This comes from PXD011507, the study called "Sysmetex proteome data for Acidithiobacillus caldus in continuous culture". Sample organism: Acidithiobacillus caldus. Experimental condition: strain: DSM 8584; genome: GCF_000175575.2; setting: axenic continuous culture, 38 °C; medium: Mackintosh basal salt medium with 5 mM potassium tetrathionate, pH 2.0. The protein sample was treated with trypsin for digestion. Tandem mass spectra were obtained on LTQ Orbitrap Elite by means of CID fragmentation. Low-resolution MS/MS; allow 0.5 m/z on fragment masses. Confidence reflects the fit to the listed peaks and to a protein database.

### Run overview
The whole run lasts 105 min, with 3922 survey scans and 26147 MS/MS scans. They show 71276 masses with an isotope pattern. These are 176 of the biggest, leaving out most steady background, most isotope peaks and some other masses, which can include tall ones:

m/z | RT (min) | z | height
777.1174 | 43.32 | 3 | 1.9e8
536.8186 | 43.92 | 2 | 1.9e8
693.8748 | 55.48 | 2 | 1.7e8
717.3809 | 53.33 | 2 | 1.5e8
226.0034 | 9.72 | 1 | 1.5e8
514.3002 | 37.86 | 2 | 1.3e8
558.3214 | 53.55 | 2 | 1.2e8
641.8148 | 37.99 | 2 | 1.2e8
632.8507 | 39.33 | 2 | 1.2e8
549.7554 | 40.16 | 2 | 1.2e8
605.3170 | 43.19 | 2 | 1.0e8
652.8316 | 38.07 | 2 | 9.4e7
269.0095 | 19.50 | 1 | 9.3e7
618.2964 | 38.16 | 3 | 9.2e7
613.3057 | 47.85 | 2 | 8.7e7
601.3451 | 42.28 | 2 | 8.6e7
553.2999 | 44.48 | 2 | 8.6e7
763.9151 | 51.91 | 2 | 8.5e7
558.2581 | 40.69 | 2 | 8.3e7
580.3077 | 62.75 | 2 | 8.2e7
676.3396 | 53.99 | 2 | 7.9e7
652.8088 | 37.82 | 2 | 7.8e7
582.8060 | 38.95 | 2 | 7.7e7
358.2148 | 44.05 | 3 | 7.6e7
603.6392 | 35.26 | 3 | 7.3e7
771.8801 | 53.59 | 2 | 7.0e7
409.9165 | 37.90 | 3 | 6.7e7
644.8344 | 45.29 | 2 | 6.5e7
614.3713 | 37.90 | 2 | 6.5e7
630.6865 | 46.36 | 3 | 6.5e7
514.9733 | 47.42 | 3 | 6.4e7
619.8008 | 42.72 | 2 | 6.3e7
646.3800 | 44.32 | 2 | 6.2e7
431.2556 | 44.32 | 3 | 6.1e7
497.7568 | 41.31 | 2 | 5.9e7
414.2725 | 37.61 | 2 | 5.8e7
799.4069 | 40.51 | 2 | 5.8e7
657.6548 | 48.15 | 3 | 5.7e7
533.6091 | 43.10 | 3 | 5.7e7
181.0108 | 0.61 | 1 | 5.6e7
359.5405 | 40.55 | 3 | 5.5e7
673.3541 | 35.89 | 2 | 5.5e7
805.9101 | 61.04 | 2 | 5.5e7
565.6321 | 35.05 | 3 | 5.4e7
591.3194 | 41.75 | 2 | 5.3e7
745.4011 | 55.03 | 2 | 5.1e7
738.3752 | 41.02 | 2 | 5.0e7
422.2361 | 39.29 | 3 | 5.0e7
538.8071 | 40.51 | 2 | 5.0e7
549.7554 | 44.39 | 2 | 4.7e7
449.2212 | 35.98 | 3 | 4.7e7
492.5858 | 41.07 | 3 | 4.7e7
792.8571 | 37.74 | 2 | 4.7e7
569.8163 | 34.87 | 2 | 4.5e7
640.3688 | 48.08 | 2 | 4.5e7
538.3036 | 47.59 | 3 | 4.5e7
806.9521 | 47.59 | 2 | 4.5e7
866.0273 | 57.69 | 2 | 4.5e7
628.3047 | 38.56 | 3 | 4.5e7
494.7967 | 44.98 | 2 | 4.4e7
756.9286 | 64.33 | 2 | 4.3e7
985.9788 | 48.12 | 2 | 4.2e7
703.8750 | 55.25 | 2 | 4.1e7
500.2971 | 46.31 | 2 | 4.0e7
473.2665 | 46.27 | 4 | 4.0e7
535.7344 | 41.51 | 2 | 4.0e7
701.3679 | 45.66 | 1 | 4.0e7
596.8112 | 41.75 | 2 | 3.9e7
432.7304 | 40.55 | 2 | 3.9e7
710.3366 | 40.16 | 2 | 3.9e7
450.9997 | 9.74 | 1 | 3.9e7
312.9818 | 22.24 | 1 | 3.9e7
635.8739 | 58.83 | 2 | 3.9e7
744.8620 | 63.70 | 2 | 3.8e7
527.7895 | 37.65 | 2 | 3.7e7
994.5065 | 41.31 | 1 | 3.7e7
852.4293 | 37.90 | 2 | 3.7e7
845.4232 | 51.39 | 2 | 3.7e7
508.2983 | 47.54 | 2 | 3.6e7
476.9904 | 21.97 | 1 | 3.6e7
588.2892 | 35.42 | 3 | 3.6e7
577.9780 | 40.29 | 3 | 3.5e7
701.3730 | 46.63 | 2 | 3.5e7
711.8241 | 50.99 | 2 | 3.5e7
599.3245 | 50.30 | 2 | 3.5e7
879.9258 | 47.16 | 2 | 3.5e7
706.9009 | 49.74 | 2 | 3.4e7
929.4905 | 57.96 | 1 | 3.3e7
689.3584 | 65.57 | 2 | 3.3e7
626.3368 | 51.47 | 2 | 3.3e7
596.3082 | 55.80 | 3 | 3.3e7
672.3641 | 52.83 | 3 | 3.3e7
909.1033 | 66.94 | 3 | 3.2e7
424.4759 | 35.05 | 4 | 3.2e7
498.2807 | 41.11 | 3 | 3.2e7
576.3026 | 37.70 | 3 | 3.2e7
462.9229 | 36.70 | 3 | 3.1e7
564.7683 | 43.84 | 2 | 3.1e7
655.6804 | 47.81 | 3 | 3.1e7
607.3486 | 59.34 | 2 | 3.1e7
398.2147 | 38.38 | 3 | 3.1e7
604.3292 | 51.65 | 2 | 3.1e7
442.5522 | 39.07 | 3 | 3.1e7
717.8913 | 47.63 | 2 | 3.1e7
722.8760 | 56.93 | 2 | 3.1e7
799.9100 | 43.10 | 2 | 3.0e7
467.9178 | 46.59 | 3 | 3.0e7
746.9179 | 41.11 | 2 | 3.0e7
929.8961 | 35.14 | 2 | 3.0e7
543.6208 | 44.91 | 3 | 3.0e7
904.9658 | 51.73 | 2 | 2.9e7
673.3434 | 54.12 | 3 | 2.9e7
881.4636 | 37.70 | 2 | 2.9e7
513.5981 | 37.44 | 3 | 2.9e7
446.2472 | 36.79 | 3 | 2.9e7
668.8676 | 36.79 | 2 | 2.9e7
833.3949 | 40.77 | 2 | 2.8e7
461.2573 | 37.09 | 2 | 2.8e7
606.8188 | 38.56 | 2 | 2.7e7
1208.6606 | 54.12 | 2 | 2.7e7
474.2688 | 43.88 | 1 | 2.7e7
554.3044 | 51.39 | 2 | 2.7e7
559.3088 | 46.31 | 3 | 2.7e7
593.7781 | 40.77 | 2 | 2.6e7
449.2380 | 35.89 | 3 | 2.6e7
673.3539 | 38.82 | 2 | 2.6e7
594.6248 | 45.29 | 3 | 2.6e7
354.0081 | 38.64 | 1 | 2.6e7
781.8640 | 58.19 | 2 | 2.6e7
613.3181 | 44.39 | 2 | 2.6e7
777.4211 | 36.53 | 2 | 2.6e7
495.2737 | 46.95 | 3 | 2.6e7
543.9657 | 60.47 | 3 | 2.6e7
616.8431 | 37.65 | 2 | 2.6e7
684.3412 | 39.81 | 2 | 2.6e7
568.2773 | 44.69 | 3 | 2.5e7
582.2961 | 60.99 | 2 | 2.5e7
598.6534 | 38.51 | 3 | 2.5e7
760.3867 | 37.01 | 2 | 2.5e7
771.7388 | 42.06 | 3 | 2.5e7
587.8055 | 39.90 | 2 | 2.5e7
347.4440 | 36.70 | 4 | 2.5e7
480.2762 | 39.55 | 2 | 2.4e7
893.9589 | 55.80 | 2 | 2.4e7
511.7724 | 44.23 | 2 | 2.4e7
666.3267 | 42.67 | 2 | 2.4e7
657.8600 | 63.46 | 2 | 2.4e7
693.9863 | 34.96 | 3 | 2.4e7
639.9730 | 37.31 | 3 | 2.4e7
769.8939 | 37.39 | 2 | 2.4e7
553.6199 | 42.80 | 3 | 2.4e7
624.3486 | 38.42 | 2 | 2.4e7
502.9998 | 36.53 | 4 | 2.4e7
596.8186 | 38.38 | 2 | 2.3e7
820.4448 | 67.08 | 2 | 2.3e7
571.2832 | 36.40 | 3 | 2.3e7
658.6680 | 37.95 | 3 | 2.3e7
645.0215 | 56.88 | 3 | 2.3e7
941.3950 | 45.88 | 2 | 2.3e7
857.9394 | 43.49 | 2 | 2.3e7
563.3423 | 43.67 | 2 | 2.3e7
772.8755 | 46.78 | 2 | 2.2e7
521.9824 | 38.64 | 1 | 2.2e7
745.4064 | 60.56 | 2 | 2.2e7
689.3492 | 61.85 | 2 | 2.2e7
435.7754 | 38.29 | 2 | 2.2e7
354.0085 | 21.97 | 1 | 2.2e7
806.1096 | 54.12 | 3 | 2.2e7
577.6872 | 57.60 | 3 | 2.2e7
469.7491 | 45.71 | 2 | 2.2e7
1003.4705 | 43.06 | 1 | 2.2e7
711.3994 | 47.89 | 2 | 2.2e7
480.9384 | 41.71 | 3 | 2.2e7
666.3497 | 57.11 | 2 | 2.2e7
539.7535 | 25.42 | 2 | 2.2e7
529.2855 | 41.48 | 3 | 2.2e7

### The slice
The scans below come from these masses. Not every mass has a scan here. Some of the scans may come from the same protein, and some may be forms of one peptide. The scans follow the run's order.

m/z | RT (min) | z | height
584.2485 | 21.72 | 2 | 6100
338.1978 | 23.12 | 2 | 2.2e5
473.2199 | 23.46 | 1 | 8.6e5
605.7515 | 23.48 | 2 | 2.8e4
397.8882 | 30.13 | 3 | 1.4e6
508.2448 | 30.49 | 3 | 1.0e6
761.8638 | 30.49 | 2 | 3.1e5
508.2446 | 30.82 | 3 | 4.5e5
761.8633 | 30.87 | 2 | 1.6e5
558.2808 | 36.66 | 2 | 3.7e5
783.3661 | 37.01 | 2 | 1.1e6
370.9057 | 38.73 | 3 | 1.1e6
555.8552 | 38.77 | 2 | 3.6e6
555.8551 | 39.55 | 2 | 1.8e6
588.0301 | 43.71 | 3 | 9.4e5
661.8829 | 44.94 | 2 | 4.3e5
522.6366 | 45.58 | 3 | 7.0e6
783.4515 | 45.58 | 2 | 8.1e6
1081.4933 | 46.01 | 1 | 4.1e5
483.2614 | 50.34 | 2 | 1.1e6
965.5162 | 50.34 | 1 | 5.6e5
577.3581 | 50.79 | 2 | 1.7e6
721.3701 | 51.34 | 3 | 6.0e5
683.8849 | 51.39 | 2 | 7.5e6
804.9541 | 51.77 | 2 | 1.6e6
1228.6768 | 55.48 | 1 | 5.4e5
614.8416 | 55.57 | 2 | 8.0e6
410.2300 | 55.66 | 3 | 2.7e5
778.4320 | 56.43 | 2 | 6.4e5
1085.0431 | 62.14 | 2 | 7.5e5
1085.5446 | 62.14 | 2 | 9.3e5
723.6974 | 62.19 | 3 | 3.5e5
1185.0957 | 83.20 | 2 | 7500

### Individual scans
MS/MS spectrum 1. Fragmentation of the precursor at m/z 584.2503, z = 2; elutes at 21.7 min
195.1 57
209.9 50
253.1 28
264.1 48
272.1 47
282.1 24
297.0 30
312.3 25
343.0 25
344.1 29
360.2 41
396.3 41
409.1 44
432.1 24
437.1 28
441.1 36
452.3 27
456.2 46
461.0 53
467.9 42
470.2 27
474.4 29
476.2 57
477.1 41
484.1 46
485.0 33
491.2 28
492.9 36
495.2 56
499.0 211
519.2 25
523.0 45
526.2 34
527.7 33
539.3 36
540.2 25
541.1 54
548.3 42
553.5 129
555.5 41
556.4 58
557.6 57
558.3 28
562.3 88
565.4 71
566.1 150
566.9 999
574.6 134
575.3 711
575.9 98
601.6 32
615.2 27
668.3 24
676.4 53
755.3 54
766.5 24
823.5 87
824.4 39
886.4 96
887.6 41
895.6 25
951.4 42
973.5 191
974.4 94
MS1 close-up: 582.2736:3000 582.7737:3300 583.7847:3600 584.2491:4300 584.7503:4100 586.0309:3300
Putative IDs:
1. GHSMSDSGAYR - 0.95
From: Pyruvate dehydrogenase E1 component subunit alpha (pdhA, A0A1E7YTB1)
Fragment assignments:
| m/z | ion |
|---|---|
| 195.1 | b2 |
| 264.1 | b3-H2O |
| 282.1 | b3 |
| 409.1 | y3 |
| 553.5 | y5 |
| 575.3 | prec-H2O²⁺ |
| 615.2 | b6 |
| 668.3 | y6 |
| 755.3 | y7 |
| 886.4 | y8 |
| 887.6 | y8 M+1 |
| 973.5 | y9 |
| 974.4 | y9 M+1 |

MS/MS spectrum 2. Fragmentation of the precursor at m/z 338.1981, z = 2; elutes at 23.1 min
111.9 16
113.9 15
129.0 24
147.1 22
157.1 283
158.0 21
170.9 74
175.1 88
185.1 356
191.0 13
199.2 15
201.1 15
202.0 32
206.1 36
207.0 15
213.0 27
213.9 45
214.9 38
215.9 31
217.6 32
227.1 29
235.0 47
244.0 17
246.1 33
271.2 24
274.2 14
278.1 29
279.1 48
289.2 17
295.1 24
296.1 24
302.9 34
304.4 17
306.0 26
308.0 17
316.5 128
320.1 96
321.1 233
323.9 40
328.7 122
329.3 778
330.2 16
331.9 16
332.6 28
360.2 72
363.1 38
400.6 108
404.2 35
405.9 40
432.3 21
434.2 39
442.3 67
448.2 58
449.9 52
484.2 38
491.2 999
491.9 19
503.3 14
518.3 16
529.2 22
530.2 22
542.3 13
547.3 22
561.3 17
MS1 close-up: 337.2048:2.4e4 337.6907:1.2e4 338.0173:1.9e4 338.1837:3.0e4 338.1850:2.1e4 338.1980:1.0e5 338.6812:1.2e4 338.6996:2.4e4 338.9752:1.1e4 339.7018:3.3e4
Putative IDs:
1. AIMAAAK - 0.60
2. anything else - 0.40
From: Phosphoglycerate kinase (pgk, A0A1E7YWR9), if the peptide is right
Fragment assignments:
| m/z | ion |
|---|---|
| 147.1 | y1 |
| 157.1 | a2 |
| 185.1 | b2 |
| 271.2 | y3-H2O |
| 329.3 | prec-H2O²⁺ |
| 360.2 | y4 |
| 491.2 | y5 |
| 529.2 | b6 |

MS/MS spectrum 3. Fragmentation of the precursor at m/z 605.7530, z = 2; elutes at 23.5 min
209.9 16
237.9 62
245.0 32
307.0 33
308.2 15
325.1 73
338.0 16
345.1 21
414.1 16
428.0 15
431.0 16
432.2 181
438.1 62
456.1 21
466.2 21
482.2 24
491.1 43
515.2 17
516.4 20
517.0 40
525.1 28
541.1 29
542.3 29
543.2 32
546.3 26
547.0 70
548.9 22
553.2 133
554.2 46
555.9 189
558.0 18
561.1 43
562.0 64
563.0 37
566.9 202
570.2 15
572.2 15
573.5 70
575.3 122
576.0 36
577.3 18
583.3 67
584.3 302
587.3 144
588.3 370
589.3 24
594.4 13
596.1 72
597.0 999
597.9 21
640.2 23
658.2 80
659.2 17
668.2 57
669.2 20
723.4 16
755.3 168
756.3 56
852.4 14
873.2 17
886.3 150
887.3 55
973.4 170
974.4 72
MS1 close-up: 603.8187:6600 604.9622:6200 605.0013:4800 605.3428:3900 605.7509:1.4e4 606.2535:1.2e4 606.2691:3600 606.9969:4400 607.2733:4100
Relative to scan 1, the neutral mass is about 43.01 Da heavier. Shared peaks include scan 1's y5, y6, y7, y8 and y9. Shifted by that mass: scan 1's b2 to 237.9, b3 to 325.1, b6 to 658.2.
Putative IDs:
1. [Carbamyl]-GHSMSDSGAYR - 0.85
2. anything else - 0.15
From: Pyruvate dehydrogenase E1 component subunit alpha (pdhA, A0A1E7YTB1)
Fragment assignments:
| m/z | ion |
|---|---|
| 237.9 | b2 |
| 307.0 | b3-H2O |
| 325.1 | b3 |
| 438.1 | b4-H2O |
| 456.1 | b4 |
| 466.2 | y4 |
| 525.1 | b5-H2O |
| 543.2 | b5 |
| 553.2 | y5 |
| 554.2 | y5 M+1 |
| 555.9 | y10²⁺ |
| 597.0 | prec-H2O²⁺ |
| 640.2 | b6-H2O |
| 658.2 | b6 |
| 659.2 | b6 M+1 |
| 668.2 | y6 |
| 669.2 | y6 M+1 |
| 755.3 | y7 |
| 756.3 | y7 M+1 |
| 886.3 | y8 |
| 887.3 | y8 M+1 |
| 973.4 | y9 |
| 974.4 | y9 M+1 |

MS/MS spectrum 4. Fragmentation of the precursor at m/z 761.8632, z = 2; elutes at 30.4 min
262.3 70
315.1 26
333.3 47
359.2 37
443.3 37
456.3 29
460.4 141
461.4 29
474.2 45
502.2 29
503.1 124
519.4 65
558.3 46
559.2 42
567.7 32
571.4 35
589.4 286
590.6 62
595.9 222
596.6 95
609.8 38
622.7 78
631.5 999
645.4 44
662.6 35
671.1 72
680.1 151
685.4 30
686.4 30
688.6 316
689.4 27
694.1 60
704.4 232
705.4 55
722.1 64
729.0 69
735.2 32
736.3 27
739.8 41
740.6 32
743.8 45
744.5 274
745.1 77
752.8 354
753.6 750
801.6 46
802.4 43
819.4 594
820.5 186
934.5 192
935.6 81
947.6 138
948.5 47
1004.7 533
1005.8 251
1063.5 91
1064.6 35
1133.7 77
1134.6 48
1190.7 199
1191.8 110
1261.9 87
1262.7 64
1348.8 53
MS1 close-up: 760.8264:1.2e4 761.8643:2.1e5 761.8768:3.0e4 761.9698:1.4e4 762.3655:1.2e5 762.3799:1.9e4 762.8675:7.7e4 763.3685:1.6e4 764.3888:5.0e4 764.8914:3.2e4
Putative IDs:
1. FNAGEGKDDETLAR - 0.99
From: Phosphoglycerate kinase (pgk, A0A1E7YWR9)
Fragment assignments:
| m/z | ion |
|---|---|
| 262.3 | b2 |
| 333.3 | b3 |
| 359.2 | y3 |
| 443.3 | y4-NH3 |
| 460.4 | y4 |
| 461.4 | y4 M+1 |
| 503.1 | y9²⁺ |
| 519.4 | b5 |
| 558.3 | b6-H2O |
| 571.4 | y5-H2O |
| 589.4 | y5 |
| 590.6 | y5 M+1 |
| 595.9 | y11²⁺ |
| 631.5 | y12²⁺ |
| 688.6 | y13²⁺ |
| 704.4 | y6 or b7 |
| 752.8 | prec-H2O²⁺ |
| 819.4 | y7 |
| 820.5 | y7 M+1 |
| 934.5 | b9 |
| 935.6 | b9 M+1 |
| 947.6 | y8 |
| 948.5 | y8 M+1 |
| 1004.7 | y9 |
| 1005.8 | y9 M+1 |
| 1063.5 | b10 |
| 1064.6 | b10 M+1 |
| 1133.7 | y10 |
| 1134.6 | y10 M+1 |
| 1190.7 | y11 |
| 1191.8 | y11 M+1 |
| 1261.9 | y12 |
| 1348.8 | b13 |

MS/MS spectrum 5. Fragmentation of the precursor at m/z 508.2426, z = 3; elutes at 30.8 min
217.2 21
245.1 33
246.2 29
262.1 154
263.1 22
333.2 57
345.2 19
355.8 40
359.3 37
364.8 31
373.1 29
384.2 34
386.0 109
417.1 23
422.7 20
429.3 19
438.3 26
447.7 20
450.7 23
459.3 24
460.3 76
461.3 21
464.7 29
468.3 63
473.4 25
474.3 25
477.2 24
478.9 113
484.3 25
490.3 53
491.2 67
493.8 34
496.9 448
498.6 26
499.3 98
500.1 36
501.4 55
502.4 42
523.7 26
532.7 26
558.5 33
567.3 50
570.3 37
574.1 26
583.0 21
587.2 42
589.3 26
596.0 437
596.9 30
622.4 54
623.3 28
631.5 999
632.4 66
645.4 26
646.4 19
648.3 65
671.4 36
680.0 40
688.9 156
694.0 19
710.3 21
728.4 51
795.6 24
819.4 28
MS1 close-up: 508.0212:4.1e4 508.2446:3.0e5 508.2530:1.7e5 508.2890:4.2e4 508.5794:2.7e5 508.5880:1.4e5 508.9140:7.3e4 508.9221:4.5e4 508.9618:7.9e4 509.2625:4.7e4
The same neutral mass as scan 4, in a different charge state and at about the same time. Recurring here: scan 4's b2, b3, y3, y4, y5, y11²⁺ and y12²⁺.
Putative IDs:
1. FNAGEGKDDETLAR - 0.99
From: Phosphoglycerate kinase (pgk, A0A1E7YWR9)
Fragment assignments:
| m/z | ion |
|---|---|
| 262.1 | b2 |
| 333.2 | b3 |
| 359.3 | y3 |
| 460.3 | y4 |
| 461.3 | y4 M+1 |
| 589.3 | y5 |
| 596.0 | y11²⁺ |
| 631.5 | y12²⁺ |

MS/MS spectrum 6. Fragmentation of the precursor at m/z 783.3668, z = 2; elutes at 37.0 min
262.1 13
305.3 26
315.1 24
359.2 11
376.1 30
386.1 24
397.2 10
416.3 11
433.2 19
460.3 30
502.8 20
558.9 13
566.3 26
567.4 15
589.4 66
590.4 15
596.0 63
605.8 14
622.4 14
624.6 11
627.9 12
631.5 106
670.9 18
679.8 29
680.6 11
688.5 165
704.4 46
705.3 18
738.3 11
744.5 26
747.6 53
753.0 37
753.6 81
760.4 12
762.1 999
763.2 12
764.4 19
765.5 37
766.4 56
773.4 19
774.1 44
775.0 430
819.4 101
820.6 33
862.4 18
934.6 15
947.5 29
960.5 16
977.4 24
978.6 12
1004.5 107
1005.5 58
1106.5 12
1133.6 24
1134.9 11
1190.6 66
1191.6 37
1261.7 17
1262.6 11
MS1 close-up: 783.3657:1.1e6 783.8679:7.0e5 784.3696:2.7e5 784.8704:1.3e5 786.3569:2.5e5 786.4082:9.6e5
Against scan 4, the neutral mass is about 43.01 Da heavier. The peaks in common include scan 4's y8, y9, y9²⁺, y10, y11, y11²⁺, y12²⁺ and y13²⁺. Shifted by that mass: that scan's b2 to 305.3, b3 to 376.1, b9 to 977.4, b10 to 1106.5.
Putative IDs:
1. [Carbamyl]-FNAGEGKDDETLAR - 0.85
2. anything else - 0.15
From: Phosphoglycerate kinase (pgk, A0A1E7YWR9)
Fragment assignments:
| m/z | ion |
|---|---|
| 305.3 | b2 |
| 376.1 | b3 |
| 460.3 | y4 |
| 502.8 | y9²⁺ |
| 589.4 | y5 |
| 590.4 | y5 M+1 |
| 596.0 | y11²⁺ |
| 631.5 | y12²⁺ |
| 688.5 | y13²⁺ |
| 704.4 | y6 |
| 705.3 | y6 M+1 |
| 819.4 | y7 |
| 820.6 | y7 M+1 |
| 862.4 | b8 |
| 947.5 | y8 |
| 977.4 | b9 |
| 978.6 | b9 M+1 |
| 1004.5 | y9 |
| 1005.5 | y9 M+1 |
| 1106.5 | b10 |
| 1133.6 | y10 |
| 1190.6 | y11 |
| 1191.6 | y11 M+1 |

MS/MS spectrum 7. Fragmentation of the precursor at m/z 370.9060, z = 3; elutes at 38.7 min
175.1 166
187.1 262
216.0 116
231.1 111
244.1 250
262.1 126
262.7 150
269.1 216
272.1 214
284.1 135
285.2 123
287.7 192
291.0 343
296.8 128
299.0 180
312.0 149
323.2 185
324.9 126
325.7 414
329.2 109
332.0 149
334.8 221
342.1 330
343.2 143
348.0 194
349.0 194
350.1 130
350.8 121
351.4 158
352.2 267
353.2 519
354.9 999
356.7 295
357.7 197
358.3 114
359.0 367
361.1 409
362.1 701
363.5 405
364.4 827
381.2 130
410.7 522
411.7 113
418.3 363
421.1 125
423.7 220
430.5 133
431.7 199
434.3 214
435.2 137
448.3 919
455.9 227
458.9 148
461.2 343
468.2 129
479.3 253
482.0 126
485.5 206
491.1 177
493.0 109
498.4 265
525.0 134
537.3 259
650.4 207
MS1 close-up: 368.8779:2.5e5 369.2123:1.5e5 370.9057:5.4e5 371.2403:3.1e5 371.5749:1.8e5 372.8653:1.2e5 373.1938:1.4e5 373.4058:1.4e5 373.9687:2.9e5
Putative IDs:
1. RPLVAIVAGSK - 0.99
From: Phosphoglycerate kinase (pgk, A0A1E7YWR9)
Fragment assignments:
| m/z | ion |
|---|---|
| 231.1 | y5²⁺ |
| 269.1 | b5²⁺ |
| 287.7 | y6²⁺ |
| 291.0 | y3 |
| 323.2 | y7²⁺ |
| 325.7 | b6²⁺ |
| 362.1 | y4 |
| 410.7 | b8²⁺ |
| 461.2 | y5 |
| 537.3 | b5 |
| 650.4 | b6 |

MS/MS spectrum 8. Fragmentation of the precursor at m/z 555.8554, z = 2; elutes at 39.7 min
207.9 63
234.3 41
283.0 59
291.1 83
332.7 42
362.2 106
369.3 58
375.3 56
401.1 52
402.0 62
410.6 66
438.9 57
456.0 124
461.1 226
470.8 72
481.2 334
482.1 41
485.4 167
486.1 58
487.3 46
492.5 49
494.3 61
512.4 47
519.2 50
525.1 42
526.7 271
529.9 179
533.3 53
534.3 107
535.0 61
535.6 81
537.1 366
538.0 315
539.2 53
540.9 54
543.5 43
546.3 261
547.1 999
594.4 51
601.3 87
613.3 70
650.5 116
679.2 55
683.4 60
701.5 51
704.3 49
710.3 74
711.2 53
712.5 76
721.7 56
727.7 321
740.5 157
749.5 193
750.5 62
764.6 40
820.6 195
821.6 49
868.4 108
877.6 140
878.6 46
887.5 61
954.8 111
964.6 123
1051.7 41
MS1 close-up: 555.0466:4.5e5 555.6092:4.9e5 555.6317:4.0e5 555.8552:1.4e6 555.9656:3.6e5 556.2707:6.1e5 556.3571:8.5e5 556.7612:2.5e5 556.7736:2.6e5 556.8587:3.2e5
Same neutral mass as scan 7, in a different charge state. Recurring here: scan 7's b5, b6, y3, y4 and y5.
Putative IDs:
1. RPLVAIVAGSK - 0.99
From: Phosphoglycerate kinase (pgk, A0A1E7YWR9)
Fragment assignments:
| m/z | ion |
|---|---|
| 234.3 | y2 |
| 291.1 | y3 |
| 362.2 | y4 |
| 461.1 | y5 |
| 519.2 | b5-H2O |
| 537.1 | b5 |
| 547.1 | prec-H2O²⁺ |
| 650.5 | b6 |
| 749.5 | b7 |
| 750.5 | b7 M+1 |
| 820.6 | b8 |
| 821.6 | b8 M+1 |
| 877.6 | b9 |
| 878.6 | b9 M+1 |
| 954.8 | y10 |
| 964.6 | b10 |

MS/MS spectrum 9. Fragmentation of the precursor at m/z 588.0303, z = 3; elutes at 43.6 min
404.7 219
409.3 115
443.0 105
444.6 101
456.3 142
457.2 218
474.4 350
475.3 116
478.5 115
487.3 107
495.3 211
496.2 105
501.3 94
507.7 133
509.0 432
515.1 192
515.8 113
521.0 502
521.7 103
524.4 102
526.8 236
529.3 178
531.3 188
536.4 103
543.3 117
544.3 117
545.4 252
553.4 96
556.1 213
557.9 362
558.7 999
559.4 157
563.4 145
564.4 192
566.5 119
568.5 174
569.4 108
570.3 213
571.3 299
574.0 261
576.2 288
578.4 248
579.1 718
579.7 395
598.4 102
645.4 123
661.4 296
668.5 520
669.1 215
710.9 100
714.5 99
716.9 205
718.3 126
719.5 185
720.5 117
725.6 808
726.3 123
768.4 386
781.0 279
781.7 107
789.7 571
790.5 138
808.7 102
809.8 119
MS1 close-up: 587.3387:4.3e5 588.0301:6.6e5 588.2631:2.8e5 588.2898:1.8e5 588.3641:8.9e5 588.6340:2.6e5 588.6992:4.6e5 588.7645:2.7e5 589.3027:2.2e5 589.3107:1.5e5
Putative IDs:
1. ALQNPKRPLVAIVAGSK - 0.55
2. anything else - 0.45
From: Phosphoglycerate kinase (pgk, A0A1E7YWR9), if the peptide is right
Fragment assignments:
| m/z | ion |
|---|---|
| 524.4 | b5 |
| 556.1 | y11²⁺ |
| 559.4 | b10²⁺ |
| 645.4 | y7 |
| 668.5 | y13²⁺ |
| 725.6 | y14²⁺ |
| 789.7 | y15²⁺ |

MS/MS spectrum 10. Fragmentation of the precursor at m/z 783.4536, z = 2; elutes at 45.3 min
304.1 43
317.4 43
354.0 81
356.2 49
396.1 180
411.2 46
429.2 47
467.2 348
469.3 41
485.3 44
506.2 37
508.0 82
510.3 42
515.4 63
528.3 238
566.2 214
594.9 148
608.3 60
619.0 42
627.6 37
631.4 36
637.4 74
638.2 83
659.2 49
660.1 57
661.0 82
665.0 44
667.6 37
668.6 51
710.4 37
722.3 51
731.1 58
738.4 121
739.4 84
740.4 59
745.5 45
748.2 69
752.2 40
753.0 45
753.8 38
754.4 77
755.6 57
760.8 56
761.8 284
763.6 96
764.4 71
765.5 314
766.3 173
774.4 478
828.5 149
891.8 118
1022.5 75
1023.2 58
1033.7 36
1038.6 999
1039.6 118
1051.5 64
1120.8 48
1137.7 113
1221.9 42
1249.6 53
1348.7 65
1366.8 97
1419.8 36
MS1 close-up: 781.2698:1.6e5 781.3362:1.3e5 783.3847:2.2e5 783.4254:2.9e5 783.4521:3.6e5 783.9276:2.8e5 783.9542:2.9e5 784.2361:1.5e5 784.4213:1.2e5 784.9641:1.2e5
Putative IDs:
1. AKGGDVPLPTDVVVAK - 0.99
From: Phosphoglycerate kinase (pgk, A0A1E7YWR9)
Fragment assignments:
| m/z | ion |
|---|---|
| 411.2 | b5-H2O |
| 429.2 | b5 |
| 510.3 | b6-H2O |
| 515.4 | y5 |
| 528.3 | b6 |
| 608.3 | b7-NH3 |
| 738.4 | b8 |
| 774.4 | prec-H2O²⁺ |
| 828.5 | y8 |
| 1038.6 | y10 |
| 1039.6 | y10 M+1 |
| 1051.5 | b11 |
| 1120.8 | y11-NH3 |
| 1137.7 | y11 |
| 1249.6 | b13 |
| 1366.8 | y14 |
| 1419.8 | b15 |

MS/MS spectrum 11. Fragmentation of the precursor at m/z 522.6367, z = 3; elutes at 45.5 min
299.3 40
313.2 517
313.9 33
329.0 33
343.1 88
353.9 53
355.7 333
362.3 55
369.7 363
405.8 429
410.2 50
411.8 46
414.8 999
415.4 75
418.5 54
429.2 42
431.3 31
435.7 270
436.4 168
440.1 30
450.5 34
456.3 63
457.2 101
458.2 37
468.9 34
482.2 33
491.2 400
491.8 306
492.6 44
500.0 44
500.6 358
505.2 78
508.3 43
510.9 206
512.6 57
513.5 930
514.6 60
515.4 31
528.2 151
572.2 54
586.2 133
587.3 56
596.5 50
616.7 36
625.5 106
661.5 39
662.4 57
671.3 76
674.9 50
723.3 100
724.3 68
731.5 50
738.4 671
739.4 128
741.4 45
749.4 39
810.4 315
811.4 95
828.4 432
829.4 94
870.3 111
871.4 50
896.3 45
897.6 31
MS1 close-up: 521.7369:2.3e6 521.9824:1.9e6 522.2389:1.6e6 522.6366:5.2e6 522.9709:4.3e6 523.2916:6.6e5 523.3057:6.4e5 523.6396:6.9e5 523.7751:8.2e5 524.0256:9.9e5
The same neutral mass as scan 10, in a different charge state and at about the same time. Recurring here: that scan's b5, b6, b8 and y8.
Putative IDs:
1. AKGGDVPLPTDVVVAK - 0.99
From: Phosphoglycerate kinase (pgk, A0A1E7YWR9)
Fragment assignments:
| m/z | ion |
|---|---|
| 313.2 | b7²⁺ |
| 369.7 | b8²⁺ |
| 414.8 | y8²⁺ |
| 429.2 | b5 |
| 510.9 | y10-H2O²⁺ |
| 528.2 | b6 |
| 625.5 | b13²⁺ or b7 |
| 731.5 | y7 |
| 738.4 | b8 |
| 739.4 | b8 M+1 |
| 828.4 | y8 |
| 829.4 | y8 M+1 |

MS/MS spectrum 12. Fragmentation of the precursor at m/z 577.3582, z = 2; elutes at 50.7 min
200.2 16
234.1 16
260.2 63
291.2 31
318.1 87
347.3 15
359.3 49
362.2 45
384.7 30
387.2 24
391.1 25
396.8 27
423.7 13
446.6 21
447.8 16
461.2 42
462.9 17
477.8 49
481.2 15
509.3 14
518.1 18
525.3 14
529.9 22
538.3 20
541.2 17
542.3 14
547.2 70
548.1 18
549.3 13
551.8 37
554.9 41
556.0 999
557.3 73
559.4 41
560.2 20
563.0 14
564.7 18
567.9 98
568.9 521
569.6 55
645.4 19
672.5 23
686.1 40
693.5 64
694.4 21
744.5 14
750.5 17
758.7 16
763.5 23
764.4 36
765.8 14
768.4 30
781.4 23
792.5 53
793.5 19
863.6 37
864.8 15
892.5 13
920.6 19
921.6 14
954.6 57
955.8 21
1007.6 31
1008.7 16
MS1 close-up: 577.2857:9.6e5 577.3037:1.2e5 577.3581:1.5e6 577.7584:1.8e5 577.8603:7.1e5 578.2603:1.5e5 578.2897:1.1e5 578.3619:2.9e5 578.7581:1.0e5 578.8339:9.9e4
Against scan 8, the neutral mass is about 43.01 Da heavier. Recurring here: that scan's y3, y4, y5 and y10. Shifted by that mass: that scan's b6 to 693.5, b7 to 792.5, b8 to 863.6, b10 to 1007.6.
Putative IDs:
1. [Carbamyl]-RPLVAIVAGSK - 0.85
2. anything else - 0.15
From: Phosphoglycerate kinase (pgk, A0A1E7YWR9)
Fragment assignments:
| m/z | ion |
|---|---|
| 291.2 | y3 |
| 362.2 | y4 |
| 461.2 | y5 |
| 477.8 | y10²⁺ |
| 557.3 | y6-NH3 |
| 567.9 | prec-H2O²⁺ |
| 693.5 | b6 |
| 694.4 | b6 M+1 |
| 792.5 | b7 |
| 793.5 | b7 M+1 |
| 863.6 | b8 |
| 864.8 | b8 M+1 |
| 954.6 | y10 |
| 955.8 | y10 M+1 |
| 1007.6 | b10 |
| 1008.7 | b10 M+1 |

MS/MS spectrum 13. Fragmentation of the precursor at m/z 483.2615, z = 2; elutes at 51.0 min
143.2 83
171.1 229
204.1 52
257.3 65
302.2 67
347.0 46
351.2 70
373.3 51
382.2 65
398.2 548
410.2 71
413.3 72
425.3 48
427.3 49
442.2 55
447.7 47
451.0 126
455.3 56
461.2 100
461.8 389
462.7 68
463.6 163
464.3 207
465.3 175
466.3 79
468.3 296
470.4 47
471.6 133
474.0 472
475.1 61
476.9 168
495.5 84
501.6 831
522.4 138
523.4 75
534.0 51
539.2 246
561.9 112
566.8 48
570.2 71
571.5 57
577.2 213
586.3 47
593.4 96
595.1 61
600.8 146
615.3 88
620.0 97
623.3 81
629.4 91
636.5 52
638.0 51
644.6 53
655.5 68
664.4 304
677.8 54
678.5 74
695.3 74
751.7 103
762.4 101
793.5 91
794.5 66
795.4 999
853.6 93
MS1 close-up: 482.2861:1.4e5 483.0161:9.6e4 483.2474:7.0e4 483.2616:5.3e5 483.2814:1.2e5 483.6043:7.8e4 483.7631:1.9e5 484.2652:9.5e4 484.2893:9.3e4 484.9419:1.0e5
Putative IDs:
1. AVMAELFGK - 0.99
From: Pyruvate dehydrogenase E1 component subunit alpha (pdhA, A0A1E7YTB1)
Fragment assignments:
| m/z | ion |
|---|---|
| 143.2 | a2 |
| 171.1 | b2 |
| 204.1 | y2 |
| 302.2 | b3 |
| 351.2 | y3 |
| 373.3 | b4 |
| 398.2 | y7²⁺ |
| 464.3 | y4 |
| 474.0 | prec-H2O²⁺ |
| 593.4 | y5 |
| 615.3 | b6 |
| 664.4 | y6 |
| 762.4 | b7 |
| 795.4 | y7 |

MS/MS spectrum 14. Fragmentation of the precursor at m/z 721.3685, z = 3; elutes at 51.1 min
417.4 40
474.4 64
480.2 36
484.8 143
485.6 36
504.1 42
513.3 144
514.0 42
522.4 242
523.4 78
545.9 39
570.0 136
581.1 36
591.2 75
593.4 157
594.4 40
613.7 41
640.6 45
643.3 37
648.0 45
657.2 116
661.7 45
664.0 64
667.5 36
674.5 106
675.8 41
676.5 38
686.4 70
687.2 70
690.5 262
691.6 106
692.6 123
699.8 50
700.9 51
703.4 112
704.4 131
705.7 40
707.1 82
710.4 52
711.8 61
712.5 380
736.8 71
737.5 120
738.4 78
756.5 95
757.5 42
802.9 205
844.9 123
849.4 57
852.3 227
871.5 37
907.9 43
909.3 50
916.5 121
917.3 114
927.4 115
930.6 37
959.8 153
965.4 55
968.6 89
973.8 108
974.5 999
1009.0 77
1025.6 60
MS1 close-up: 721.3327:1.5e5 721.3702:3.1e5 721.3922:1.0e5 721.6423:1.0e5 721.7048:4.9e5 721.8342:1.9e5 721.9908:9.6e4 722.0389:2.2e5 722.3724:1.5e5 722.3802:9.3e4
Putative IDs:
1. SKDEVEQWAQRDPIGIYK - 0.99
From: Pyruvate dehydrogenase E1 component subunit alpha (pdhA, A0A1E7YTB1)
Fragment assignments:
| m/z | ion |
|---|---|
| 480.2 | y4 |
| 593.4 | y5 |
| 594.4 | y5 M+1 |
| 690.5 | y6 |
| 691.6 | y6 M+1 |
| 692.6 | y17³⁺ |
| 802.9 | y13²⁺ |
| 852.3 | y14²⁺ |
| 916.5 | y15²⁺ |
| 927.4 | b16²⁺ |
| 973.8 | y16²⁺ |

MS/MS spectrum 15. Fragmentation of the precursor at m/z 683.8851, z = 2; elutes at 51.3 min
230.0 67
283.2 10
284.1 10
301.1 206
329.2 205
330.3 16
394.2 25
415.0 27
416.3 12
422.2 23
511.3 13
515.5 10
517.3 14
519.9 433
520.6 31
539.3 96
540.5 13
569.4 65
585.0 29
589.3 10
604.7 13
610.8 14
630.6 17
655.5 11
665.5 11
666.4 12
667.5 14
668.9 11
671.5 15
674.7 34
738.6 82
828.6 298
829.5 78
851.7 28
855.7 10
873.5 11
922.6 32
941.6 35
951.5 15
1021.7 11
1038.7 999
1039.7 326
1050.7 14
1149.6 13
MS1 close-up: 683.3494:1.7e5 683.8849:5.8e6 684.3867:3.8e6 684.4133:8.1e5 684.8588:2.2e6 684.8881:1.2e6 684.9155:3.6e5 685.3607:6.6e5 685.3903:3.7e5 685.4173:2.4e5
Relative to scan 11, this peptide measures about 199.13 Da lighter. Shared peaks include scan 11's y8 and y8²⁺. Moved by the same mass: scan 11's b5 to 230.0 (b3 here), b6 to 329.2 (b4 here), b8 to 539.3 (b6 here).
Putative IDs:
1. GGDVPLPTDVVVAK - 0.99
From: Phosphoglycerate kinase (pgk, A0A1E7YWR9)
Fragment assignments:
| m/z | ion |
|---|---|
| 230.0 | b3 |
| 301.1 | a4 |
| 329.2 | b4 |
| 415.0 | y8²⁺ |
| 416.3 | y4 |
| 519.9 | y10²⁺ |
| 539.3 | b6 |
| 540.5 | b6 M+1 |
| 569.4 | y11²⁺ |
| 828.6 | y8 |
| 829.5 | y8 M+1 |
| 941.6 | y9 |
| 1038.7 | y10 |
| 1039.7 | y10 M+1 |

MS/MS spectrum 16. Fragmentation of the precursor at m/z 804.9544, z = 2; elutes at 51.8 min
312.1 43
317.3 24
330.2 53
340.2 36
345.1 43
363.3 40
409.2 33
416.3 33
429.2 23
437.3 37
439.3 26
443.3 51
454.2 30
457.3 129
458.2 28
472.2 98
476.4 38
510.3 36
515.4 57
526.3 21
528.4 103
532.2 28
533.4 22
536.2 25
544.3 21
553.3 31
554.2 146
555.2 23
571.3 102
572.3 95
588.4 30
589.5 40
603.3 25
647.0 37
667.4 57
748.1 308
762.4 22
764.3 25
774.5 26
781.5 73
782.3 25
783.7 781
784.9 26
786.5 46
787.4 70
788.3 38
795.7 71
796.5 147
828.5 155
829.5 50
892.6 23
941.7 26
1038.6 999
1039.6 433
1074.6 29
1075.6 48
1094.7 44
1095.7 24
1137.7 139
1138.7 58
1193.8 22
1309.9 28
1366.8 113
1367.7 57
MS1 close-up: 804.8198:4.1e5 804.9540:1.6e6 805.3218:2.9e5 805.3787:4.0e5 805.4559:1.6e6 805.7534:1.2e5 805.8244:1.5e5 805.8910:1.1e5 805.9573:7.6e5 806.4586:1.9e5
Relative to scan 10, the neutral mass is about 43.00 Da heavier. The peaks in common include scan 10's y5, y8, y10, y11 and y14. Shifted by that mass: scan 10's b5 to 472.2, b6 to 571.3, b8 to 781.5.
Putative IDs:
1. [Carbamyl]-AKGGDVPLPTDVVVAK - 0.85
2. anything else - 0.15
From: Phosphoglycerate kinase (pgk, A0A1E7YWR9)
Fragment assignments:
| m/z | ion |
|---|---|
| 317.3 | y3 |
| 340.2 | b4-NH3 |
| 416.3 | y4 |
| 454.2 | b5-H2O |
| 472.2 | b5 |
| 515.4 | y5 |
| 553.3 | b6-H2O |
| 554.2 | b6-NH3 |
| 555.2 | b6-NH3 M+1 |
| 571.3 | b6 |
| 748.1 | y15²⁺ |
| 764.3 | b8-NH3 |
| 781.5 | b8 |
| 782.3 | b8 M+1 |
| 828.5 | y8 |
| 829.5 | y8 M+1 |
| 941.7 | y9 |
| 1038.6 | y10 |
| 1039.6 | y10 M+1 |
| 1137.7 | y11 |
| 1138.7 | y11 M+1 |
| 1193.8 | b12 |
| 1366.8 | y14 |
| 1367.7 | y14 M+1 |

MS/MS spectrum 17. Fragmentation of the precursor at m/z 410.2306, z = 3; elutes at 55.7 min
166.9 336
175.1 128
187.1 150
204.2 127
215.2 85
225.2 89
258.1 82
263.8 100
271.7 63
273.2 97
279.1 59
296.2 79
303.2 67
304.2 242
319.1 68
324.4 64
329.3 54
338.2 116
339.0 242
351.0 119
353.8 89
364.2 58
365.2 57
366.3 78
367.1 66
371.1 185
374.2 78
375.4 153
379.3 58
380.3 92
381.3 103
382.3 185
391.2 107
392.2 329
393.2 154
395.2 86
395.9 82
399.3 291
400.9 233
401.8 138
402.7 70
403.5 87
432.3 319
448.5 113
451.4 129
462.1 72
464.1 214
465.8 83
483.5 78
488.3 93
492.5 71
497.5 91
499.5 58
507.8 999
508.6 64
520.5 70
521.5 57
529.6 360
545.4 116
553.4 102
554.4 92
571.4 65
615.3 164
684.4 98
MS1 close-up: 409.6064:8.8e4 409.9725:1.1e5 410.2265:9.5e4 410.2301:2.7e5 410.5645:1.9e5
Putative IDs:
1. TLPAVAMLEQR - 0.99
From: Phosphoglycerate kinase (pgk, A0A1E7YWR9)
Fragment assignments:
| m/z | ion |
|---|---|
| 175.1 | y1 |
| 187.1 | a2 |
| 215.2 | b2 |
| 303.2 | y2 |
| 339.0 | y5²⁺ |
| 374.2 | y6²⁺ |
| 399.3 | b8²⁺ |
| 432.3 | y3 |
| 464.1 | b9²⁺ |
| 507.8 | y9²⁺ |
| 545.4 | y4 |
| 553.4 | b6 |
| 684.4 | b7 |

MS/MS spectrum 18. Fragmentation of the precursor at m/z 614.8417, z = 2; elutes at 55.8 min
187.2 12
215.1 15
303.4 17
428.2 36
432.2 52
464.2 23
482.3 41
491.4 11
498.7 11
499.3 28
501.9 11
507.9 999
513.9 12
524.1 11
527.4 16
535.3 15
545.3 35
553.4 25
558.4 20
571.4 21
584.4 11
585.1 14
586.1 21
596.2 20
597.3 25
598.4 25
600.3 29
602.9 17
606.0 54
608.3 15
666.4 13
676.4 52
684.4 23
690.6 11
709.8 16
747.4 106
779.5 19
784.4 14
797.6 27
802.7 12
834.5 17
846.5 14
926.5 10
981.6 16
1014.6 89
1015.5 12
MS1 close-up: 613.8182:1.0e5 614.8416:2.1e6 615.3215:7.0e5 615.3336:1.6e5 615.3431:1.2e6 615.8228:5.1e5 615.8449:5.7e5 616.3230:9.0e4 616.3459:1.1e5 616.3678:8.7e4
Same neutral mass as scan 17, in a different charge state and at about the same time. Recurring here: scan 17's b6, b7, y3, y4 and y9²⁺.
Putative IDs:
1. TLPAVAMLEQR - 0.99
From: Phosphoglycerate kinase (pgk, A0A1E7YWR9)
Fragment assignments:
| m/z | ion |
|---|---|
| 432.2 | y3 |
| 464.2 | b5-H2O |
| 482.3 | b5 |
| 507.9 | y9²⁺ |
| 545.3 | y4 |
| 553.4 | b6 |
| 606.0 | prec-H2O²⁺ |
| 676.4 | y5 |
| 684.4 | b7 |
| 747.4 | y6 |
| 797.6 | b8 |
| 1014.6 | y9 |
| 1015.5 | y9 M+1 |

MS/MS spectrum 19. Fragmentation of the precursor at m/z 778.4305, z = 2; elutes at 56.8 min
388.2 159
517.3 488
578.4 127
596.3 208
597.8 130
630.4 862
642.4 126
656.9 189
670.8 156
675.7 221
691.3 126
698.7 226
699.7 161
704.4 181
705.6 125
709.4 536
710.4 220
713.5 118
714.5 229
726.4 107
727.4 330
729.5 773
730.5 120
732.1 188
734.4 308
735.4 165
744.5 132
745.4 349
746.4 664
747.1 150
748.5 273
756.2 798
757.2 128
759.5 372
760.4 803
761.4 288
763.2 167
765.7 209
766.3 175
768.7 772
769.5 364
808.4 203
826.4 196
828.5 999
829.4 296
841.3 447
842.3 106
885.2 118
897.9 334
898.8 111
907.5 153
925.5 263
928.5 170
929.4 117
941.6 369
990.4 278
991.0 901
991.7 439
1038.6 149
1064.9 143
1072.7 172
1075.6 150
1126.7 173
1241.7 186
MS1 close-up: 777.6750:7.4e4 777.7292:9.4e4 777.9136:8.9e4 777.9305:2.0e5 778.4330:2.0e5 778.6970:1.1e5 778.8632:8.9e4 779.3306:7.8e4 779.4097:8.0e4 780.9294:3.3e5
Putative IDs:
1. ELADGQIVVLENVR isolated at M+1 - 0.99
From: Phosphoglycerate kinase (pgk, A0A1E7YWR9)
Fragment assignments:
| m/z | ion |
|---|---|
| 388.2 | y3 |
| 517.3 | y4 |
| 596.3 | b6-H2O |
| 630.4 | y5 |
| 656.9 | y12²⁺ |
| 709.4 | b7-H2O |
| 713.5 | y13²⁺ |
| 727.4 | b7 |
| 729.5 | y6 |
| 730.5 | y6 M+1 |
| 768.7 | prec-H2O²⁺ |
| 808.4 | b8-H2O |
| 826.4 | b8 |
| 828.5 | y7 |
| 829.4 | y7 M+1 |
| 907.5 | b9-H2O |
| 925.5 | b9 |
| 941.6 | y8 |
| 1038.6 | b10 |
| 1126.7 | y10 |
| 1241.7 | y11 |

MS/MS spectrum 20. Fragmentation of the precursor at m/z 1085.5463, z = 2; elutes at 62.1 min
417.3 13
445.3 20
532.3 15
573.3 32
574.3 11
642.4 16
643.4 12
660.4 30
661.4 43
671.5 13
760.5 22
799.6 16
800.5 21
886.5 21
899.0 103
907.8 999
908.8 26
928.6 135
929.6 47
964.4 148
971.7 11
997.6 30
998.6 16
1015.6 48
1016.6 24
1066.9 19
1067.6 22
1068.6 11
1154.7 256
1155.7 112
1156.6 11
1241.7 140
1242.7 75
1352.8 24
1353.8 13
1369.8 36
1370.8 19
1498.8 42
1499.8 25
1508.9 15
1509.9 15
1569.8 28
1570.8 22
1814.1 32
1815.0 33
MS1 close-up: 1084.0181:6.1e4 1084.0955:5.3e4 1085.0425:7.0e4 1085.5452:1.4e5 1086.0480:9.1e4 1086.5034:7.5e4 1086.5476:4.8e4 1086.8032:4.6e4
Putative IDs:
1. EIIPFAEQSPEPAVEDLER isolated at M+1 - 0.80
2. EIIPFAEQ[Deamidated]SPEPAVEDLER - 0.20
A deamidated peptide is hard to tell from a heavier isotope of the unmodified one.
From: Pyruvate dehydrogenase E1 component subunit alpha (pdhA, A0A1E7YTB1)
Fragment assignments under the best match:
| m/z | ion |
|---|---|
| 417.3 | y3 |
| 532.3 | y4 |
| 661.4 | y5 |
| 671.5 | b6 |
| 760.5 | y6 |
| 800.5 | b7 |
| 907.8 | y16²⁺ |
| 928.6 | y8 or b8 |
| 964.4 | y17²⁺ |
| 997.6 | b9-H2O |
| 1015.6 | b9 |
| 1016.6 | b9 M+1 |
| 1154.7 | y10 |
| 1155.7 | y10 M+1 |
| 1241.7 | y11 or b11 |
| 1352.8 | y12-NH3 |
| 1353.8 | y12-NH3 M+1 |
| 1369.8 | y12 |
| 1370.8 | y12 M+1 |
| 1498.8 | y13 |
| 1499.8 | y13 M+1 |
| 1508.9 | b14 |
| 1509.9 | b14 M+1 |
| 1569.8 | y14 |
| 1570.8 | y14 M+1 |
| 1814.1 | y16 |
| 1815.0 | y16 M+1 |

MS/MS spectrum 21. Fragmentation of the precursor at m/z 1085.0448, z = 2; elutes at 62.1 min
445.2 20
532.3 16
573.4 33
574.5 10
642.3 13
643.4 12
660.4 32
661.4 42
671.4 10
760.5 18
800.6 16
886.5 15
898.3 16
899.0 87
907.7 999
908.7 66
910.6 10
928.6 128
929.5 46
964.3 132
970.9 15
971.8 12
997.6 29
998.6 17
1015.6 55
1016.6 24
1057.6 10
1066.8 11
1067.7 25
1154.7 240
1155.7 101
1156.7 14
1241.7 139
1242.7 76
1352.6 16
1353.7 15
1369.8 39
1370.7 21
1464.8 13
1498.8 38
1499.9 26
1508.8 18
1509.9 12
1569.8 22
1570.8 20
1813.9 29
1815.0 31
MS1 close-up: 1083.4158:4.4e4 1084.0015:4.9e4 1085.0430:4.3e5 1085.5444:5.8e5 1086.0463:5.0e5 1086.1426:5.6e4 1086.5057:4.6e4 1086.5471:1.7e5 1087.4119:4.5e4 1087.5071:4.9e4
Putative IDs:
1. EIIPFAEQSPEPAVEDLER - 0.99
From: Pyruvate dehydrogenase E1 component subunit alpha (pdhA, A0A1E7YTB1)
Fragment assignments:
| m/z | ion |
|---|---|
| 661.4 | y5 |
| 760.5 | y6 |
| 907.7 | y16²⁺ |
| 928.6 | y8 or b8 |
| 964.3 | y17²⁺ |
| 997.6 | b9-H2O |
| 1015.6 | b9 |
| 1016.6 | b9 M+1 |
| 1154.7 | y10 |
| 1155.7 | y10 M+1 |
| 1241.7 | y11 or b11 |
| 1369.8 | y12 |
| 1370.7 | y12 M+1 |
| 1498.8 | y13 |
| 1499.9 | y13 M+1 |
| 1508.8 | b14 |
| 1509.9 | b14 M+1 |
| 1569.8 | y14 |
| 1570.8 | y14 M+1 |
| 1813.9 | y16 |
| 1815.0 | y16 M+1 |

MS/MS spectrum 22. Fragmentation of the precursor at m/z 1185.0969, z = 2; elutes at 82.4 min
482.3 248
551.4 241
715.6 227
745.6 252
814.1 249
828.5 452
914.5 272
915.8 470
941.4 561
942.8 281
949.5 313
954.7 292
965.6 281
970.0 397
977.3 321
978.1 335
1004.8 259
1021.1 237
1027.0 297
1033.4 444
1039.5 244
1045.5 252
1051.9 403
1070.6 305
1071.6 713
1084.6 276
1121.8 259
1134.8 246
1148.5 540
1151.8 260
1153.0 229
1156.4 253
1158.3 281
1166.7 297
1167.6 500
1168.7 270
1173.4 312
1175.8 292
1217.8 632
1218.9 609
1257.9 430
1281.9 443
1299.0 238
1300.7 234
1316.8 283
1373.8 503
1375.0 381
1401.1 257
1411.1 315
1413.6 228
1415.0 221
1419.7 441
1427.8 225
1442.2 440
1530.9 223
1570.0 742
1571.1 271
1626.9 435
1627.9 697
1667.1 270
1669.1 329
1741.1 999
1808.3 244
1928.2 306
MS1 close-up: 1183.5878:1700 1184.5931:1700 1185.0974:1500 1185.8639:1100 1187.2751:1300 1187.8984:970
Putative IDs:
1. AGTIVWNGPVGVFEFDAFAGGTR isolated at M+1 - 0.90
From: Phosphoglycerate kinase (pgk, A0A1E7YWR9)
Fragment assignments:
| m/z | ion |
|---|---|
| 814.1 | y16²⁺ |
| 941.4 | y9 |
| 1004.8 | y19-H2O²⁺ |
| 1070.6 | y10 |
| 1134.8 | b12-NH3 |
| 1151.8 | b12 |
| 1153.0 | b12 M+1 |
| 1175.8 | prec-H2O²⁺ |
| 1217.8 | y11 |
| 1218.9 | y11 M+1 |
| 1299.0 | b13 |
| 1316.8 | y12 |
| 1373.8 | y13 |
| 1427.8 | b14 |
| 1570.0 | y15 |
| 1571.1 | y15 M+1 |
| 1626.9 | y16 |
| 1741.1 | y17 |

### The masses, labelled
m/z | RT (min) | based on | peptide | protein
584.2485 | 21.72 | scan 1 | GHSMSDSGAYR | pdhA
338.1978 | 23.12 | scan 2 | AIMAAAK (uncertain) | pgk, if the peptide is right
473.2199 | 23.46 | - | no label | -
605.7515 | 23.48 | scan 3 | [Carbamyl]-GHSMSDSGAYR | pdhA
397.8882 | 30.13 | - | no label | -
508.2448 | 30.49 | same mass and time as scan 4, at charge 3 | FNAGEGKDDETLAR | pgk
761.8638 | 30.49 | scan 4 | FNAGEGKDDETLAR | pgk
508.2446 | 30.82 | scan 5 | FNAGEGKDDETLAR | pgk
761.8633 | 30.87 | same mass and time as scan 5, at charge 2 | FNAGEGKDDETLAR | pgk
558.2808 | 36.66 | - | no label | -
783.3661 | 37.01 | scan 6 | [Carbamyl]-FNAGEGKDDETLAR | pgk
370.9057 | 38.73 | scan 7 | RPLVAIVAGSK | pgk
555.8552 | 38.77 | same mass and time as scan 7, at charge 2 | RPLVAIVAGSK | pgk
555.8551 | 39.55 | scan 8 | RPLVAIVAGSK | pgk
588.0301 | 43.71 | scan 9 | ALQNPKRPLVAIVAGSK (uncertain) | pgk, if the peptide is right
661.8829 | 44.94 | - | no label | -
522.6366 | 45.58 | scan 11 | AKGGDVPLPTDVVVAK | pgk
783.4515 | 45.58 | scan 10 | AKGGDVPLPTDVVVAK | pgk
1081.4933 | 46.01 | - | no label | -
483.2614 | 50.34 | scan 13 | AVMAELFGK | pdhA
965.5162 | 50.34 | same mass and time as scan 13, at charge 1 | AVMAELFGK | pdhA
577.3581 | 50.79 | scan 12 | [Carbamyl]-RPLVAIVAGSK | pgk
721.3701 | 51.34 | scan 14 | SKDEVEQWAQRDPIGIYK | pdhA
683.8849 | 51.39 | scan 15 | GGDVPLPTDVVVAK | pgk
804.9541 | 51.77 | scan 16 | [Carbamyl]-AKGGDVPLPTDVVVAK | pgk
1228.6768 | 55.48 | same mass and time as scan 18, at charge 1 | TLPAVAMLEQR | pgk
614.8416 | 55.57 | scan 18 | TLPAVAMLEQR | pgk
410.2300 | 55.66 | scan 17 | TLPAVAMLEQR | pgk
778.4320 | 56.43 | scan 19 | ELADGQIVVLENVR isolated at M+1 | pgk
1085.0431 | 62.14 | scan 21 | EIIPFAEQSPEPAVEDLER | pdhA
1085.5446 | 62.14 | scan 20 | EIIPFAEQSPEPAVEDLER isolated at M+1 (uncertain) | pdhA
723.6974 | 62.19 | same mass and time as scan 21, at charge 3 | EIIPFAEQSPEPAVEDLER | pdhA
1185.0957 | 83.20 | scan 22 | AGTIVWNGPVGVFEFDAFAGGTR isolated at M+1 | pgk

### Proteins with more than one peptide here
- Scans 1, 3, 13, 14, 20 and 21: 4 peptides of Pyruvate dehydrogenase E1 component subunit alpha (pdhA, A0A1E7YTB1). These scans cover residues 79-87, 241-269 and 297-315 of its 328 residues.
- Scans 4, 5, 6, 7, 8, 10, 11, 12, 15, 16, 17, 18, 19 and 22: 7 peptides of Phosphoglycerate kinase (pgk, A0A1E7YWR9). These scans cover residues 106-133, 189-199, 257-272, 312-334 and 385-395 of its 398 residues. Scans 2 and 9 may belong here too.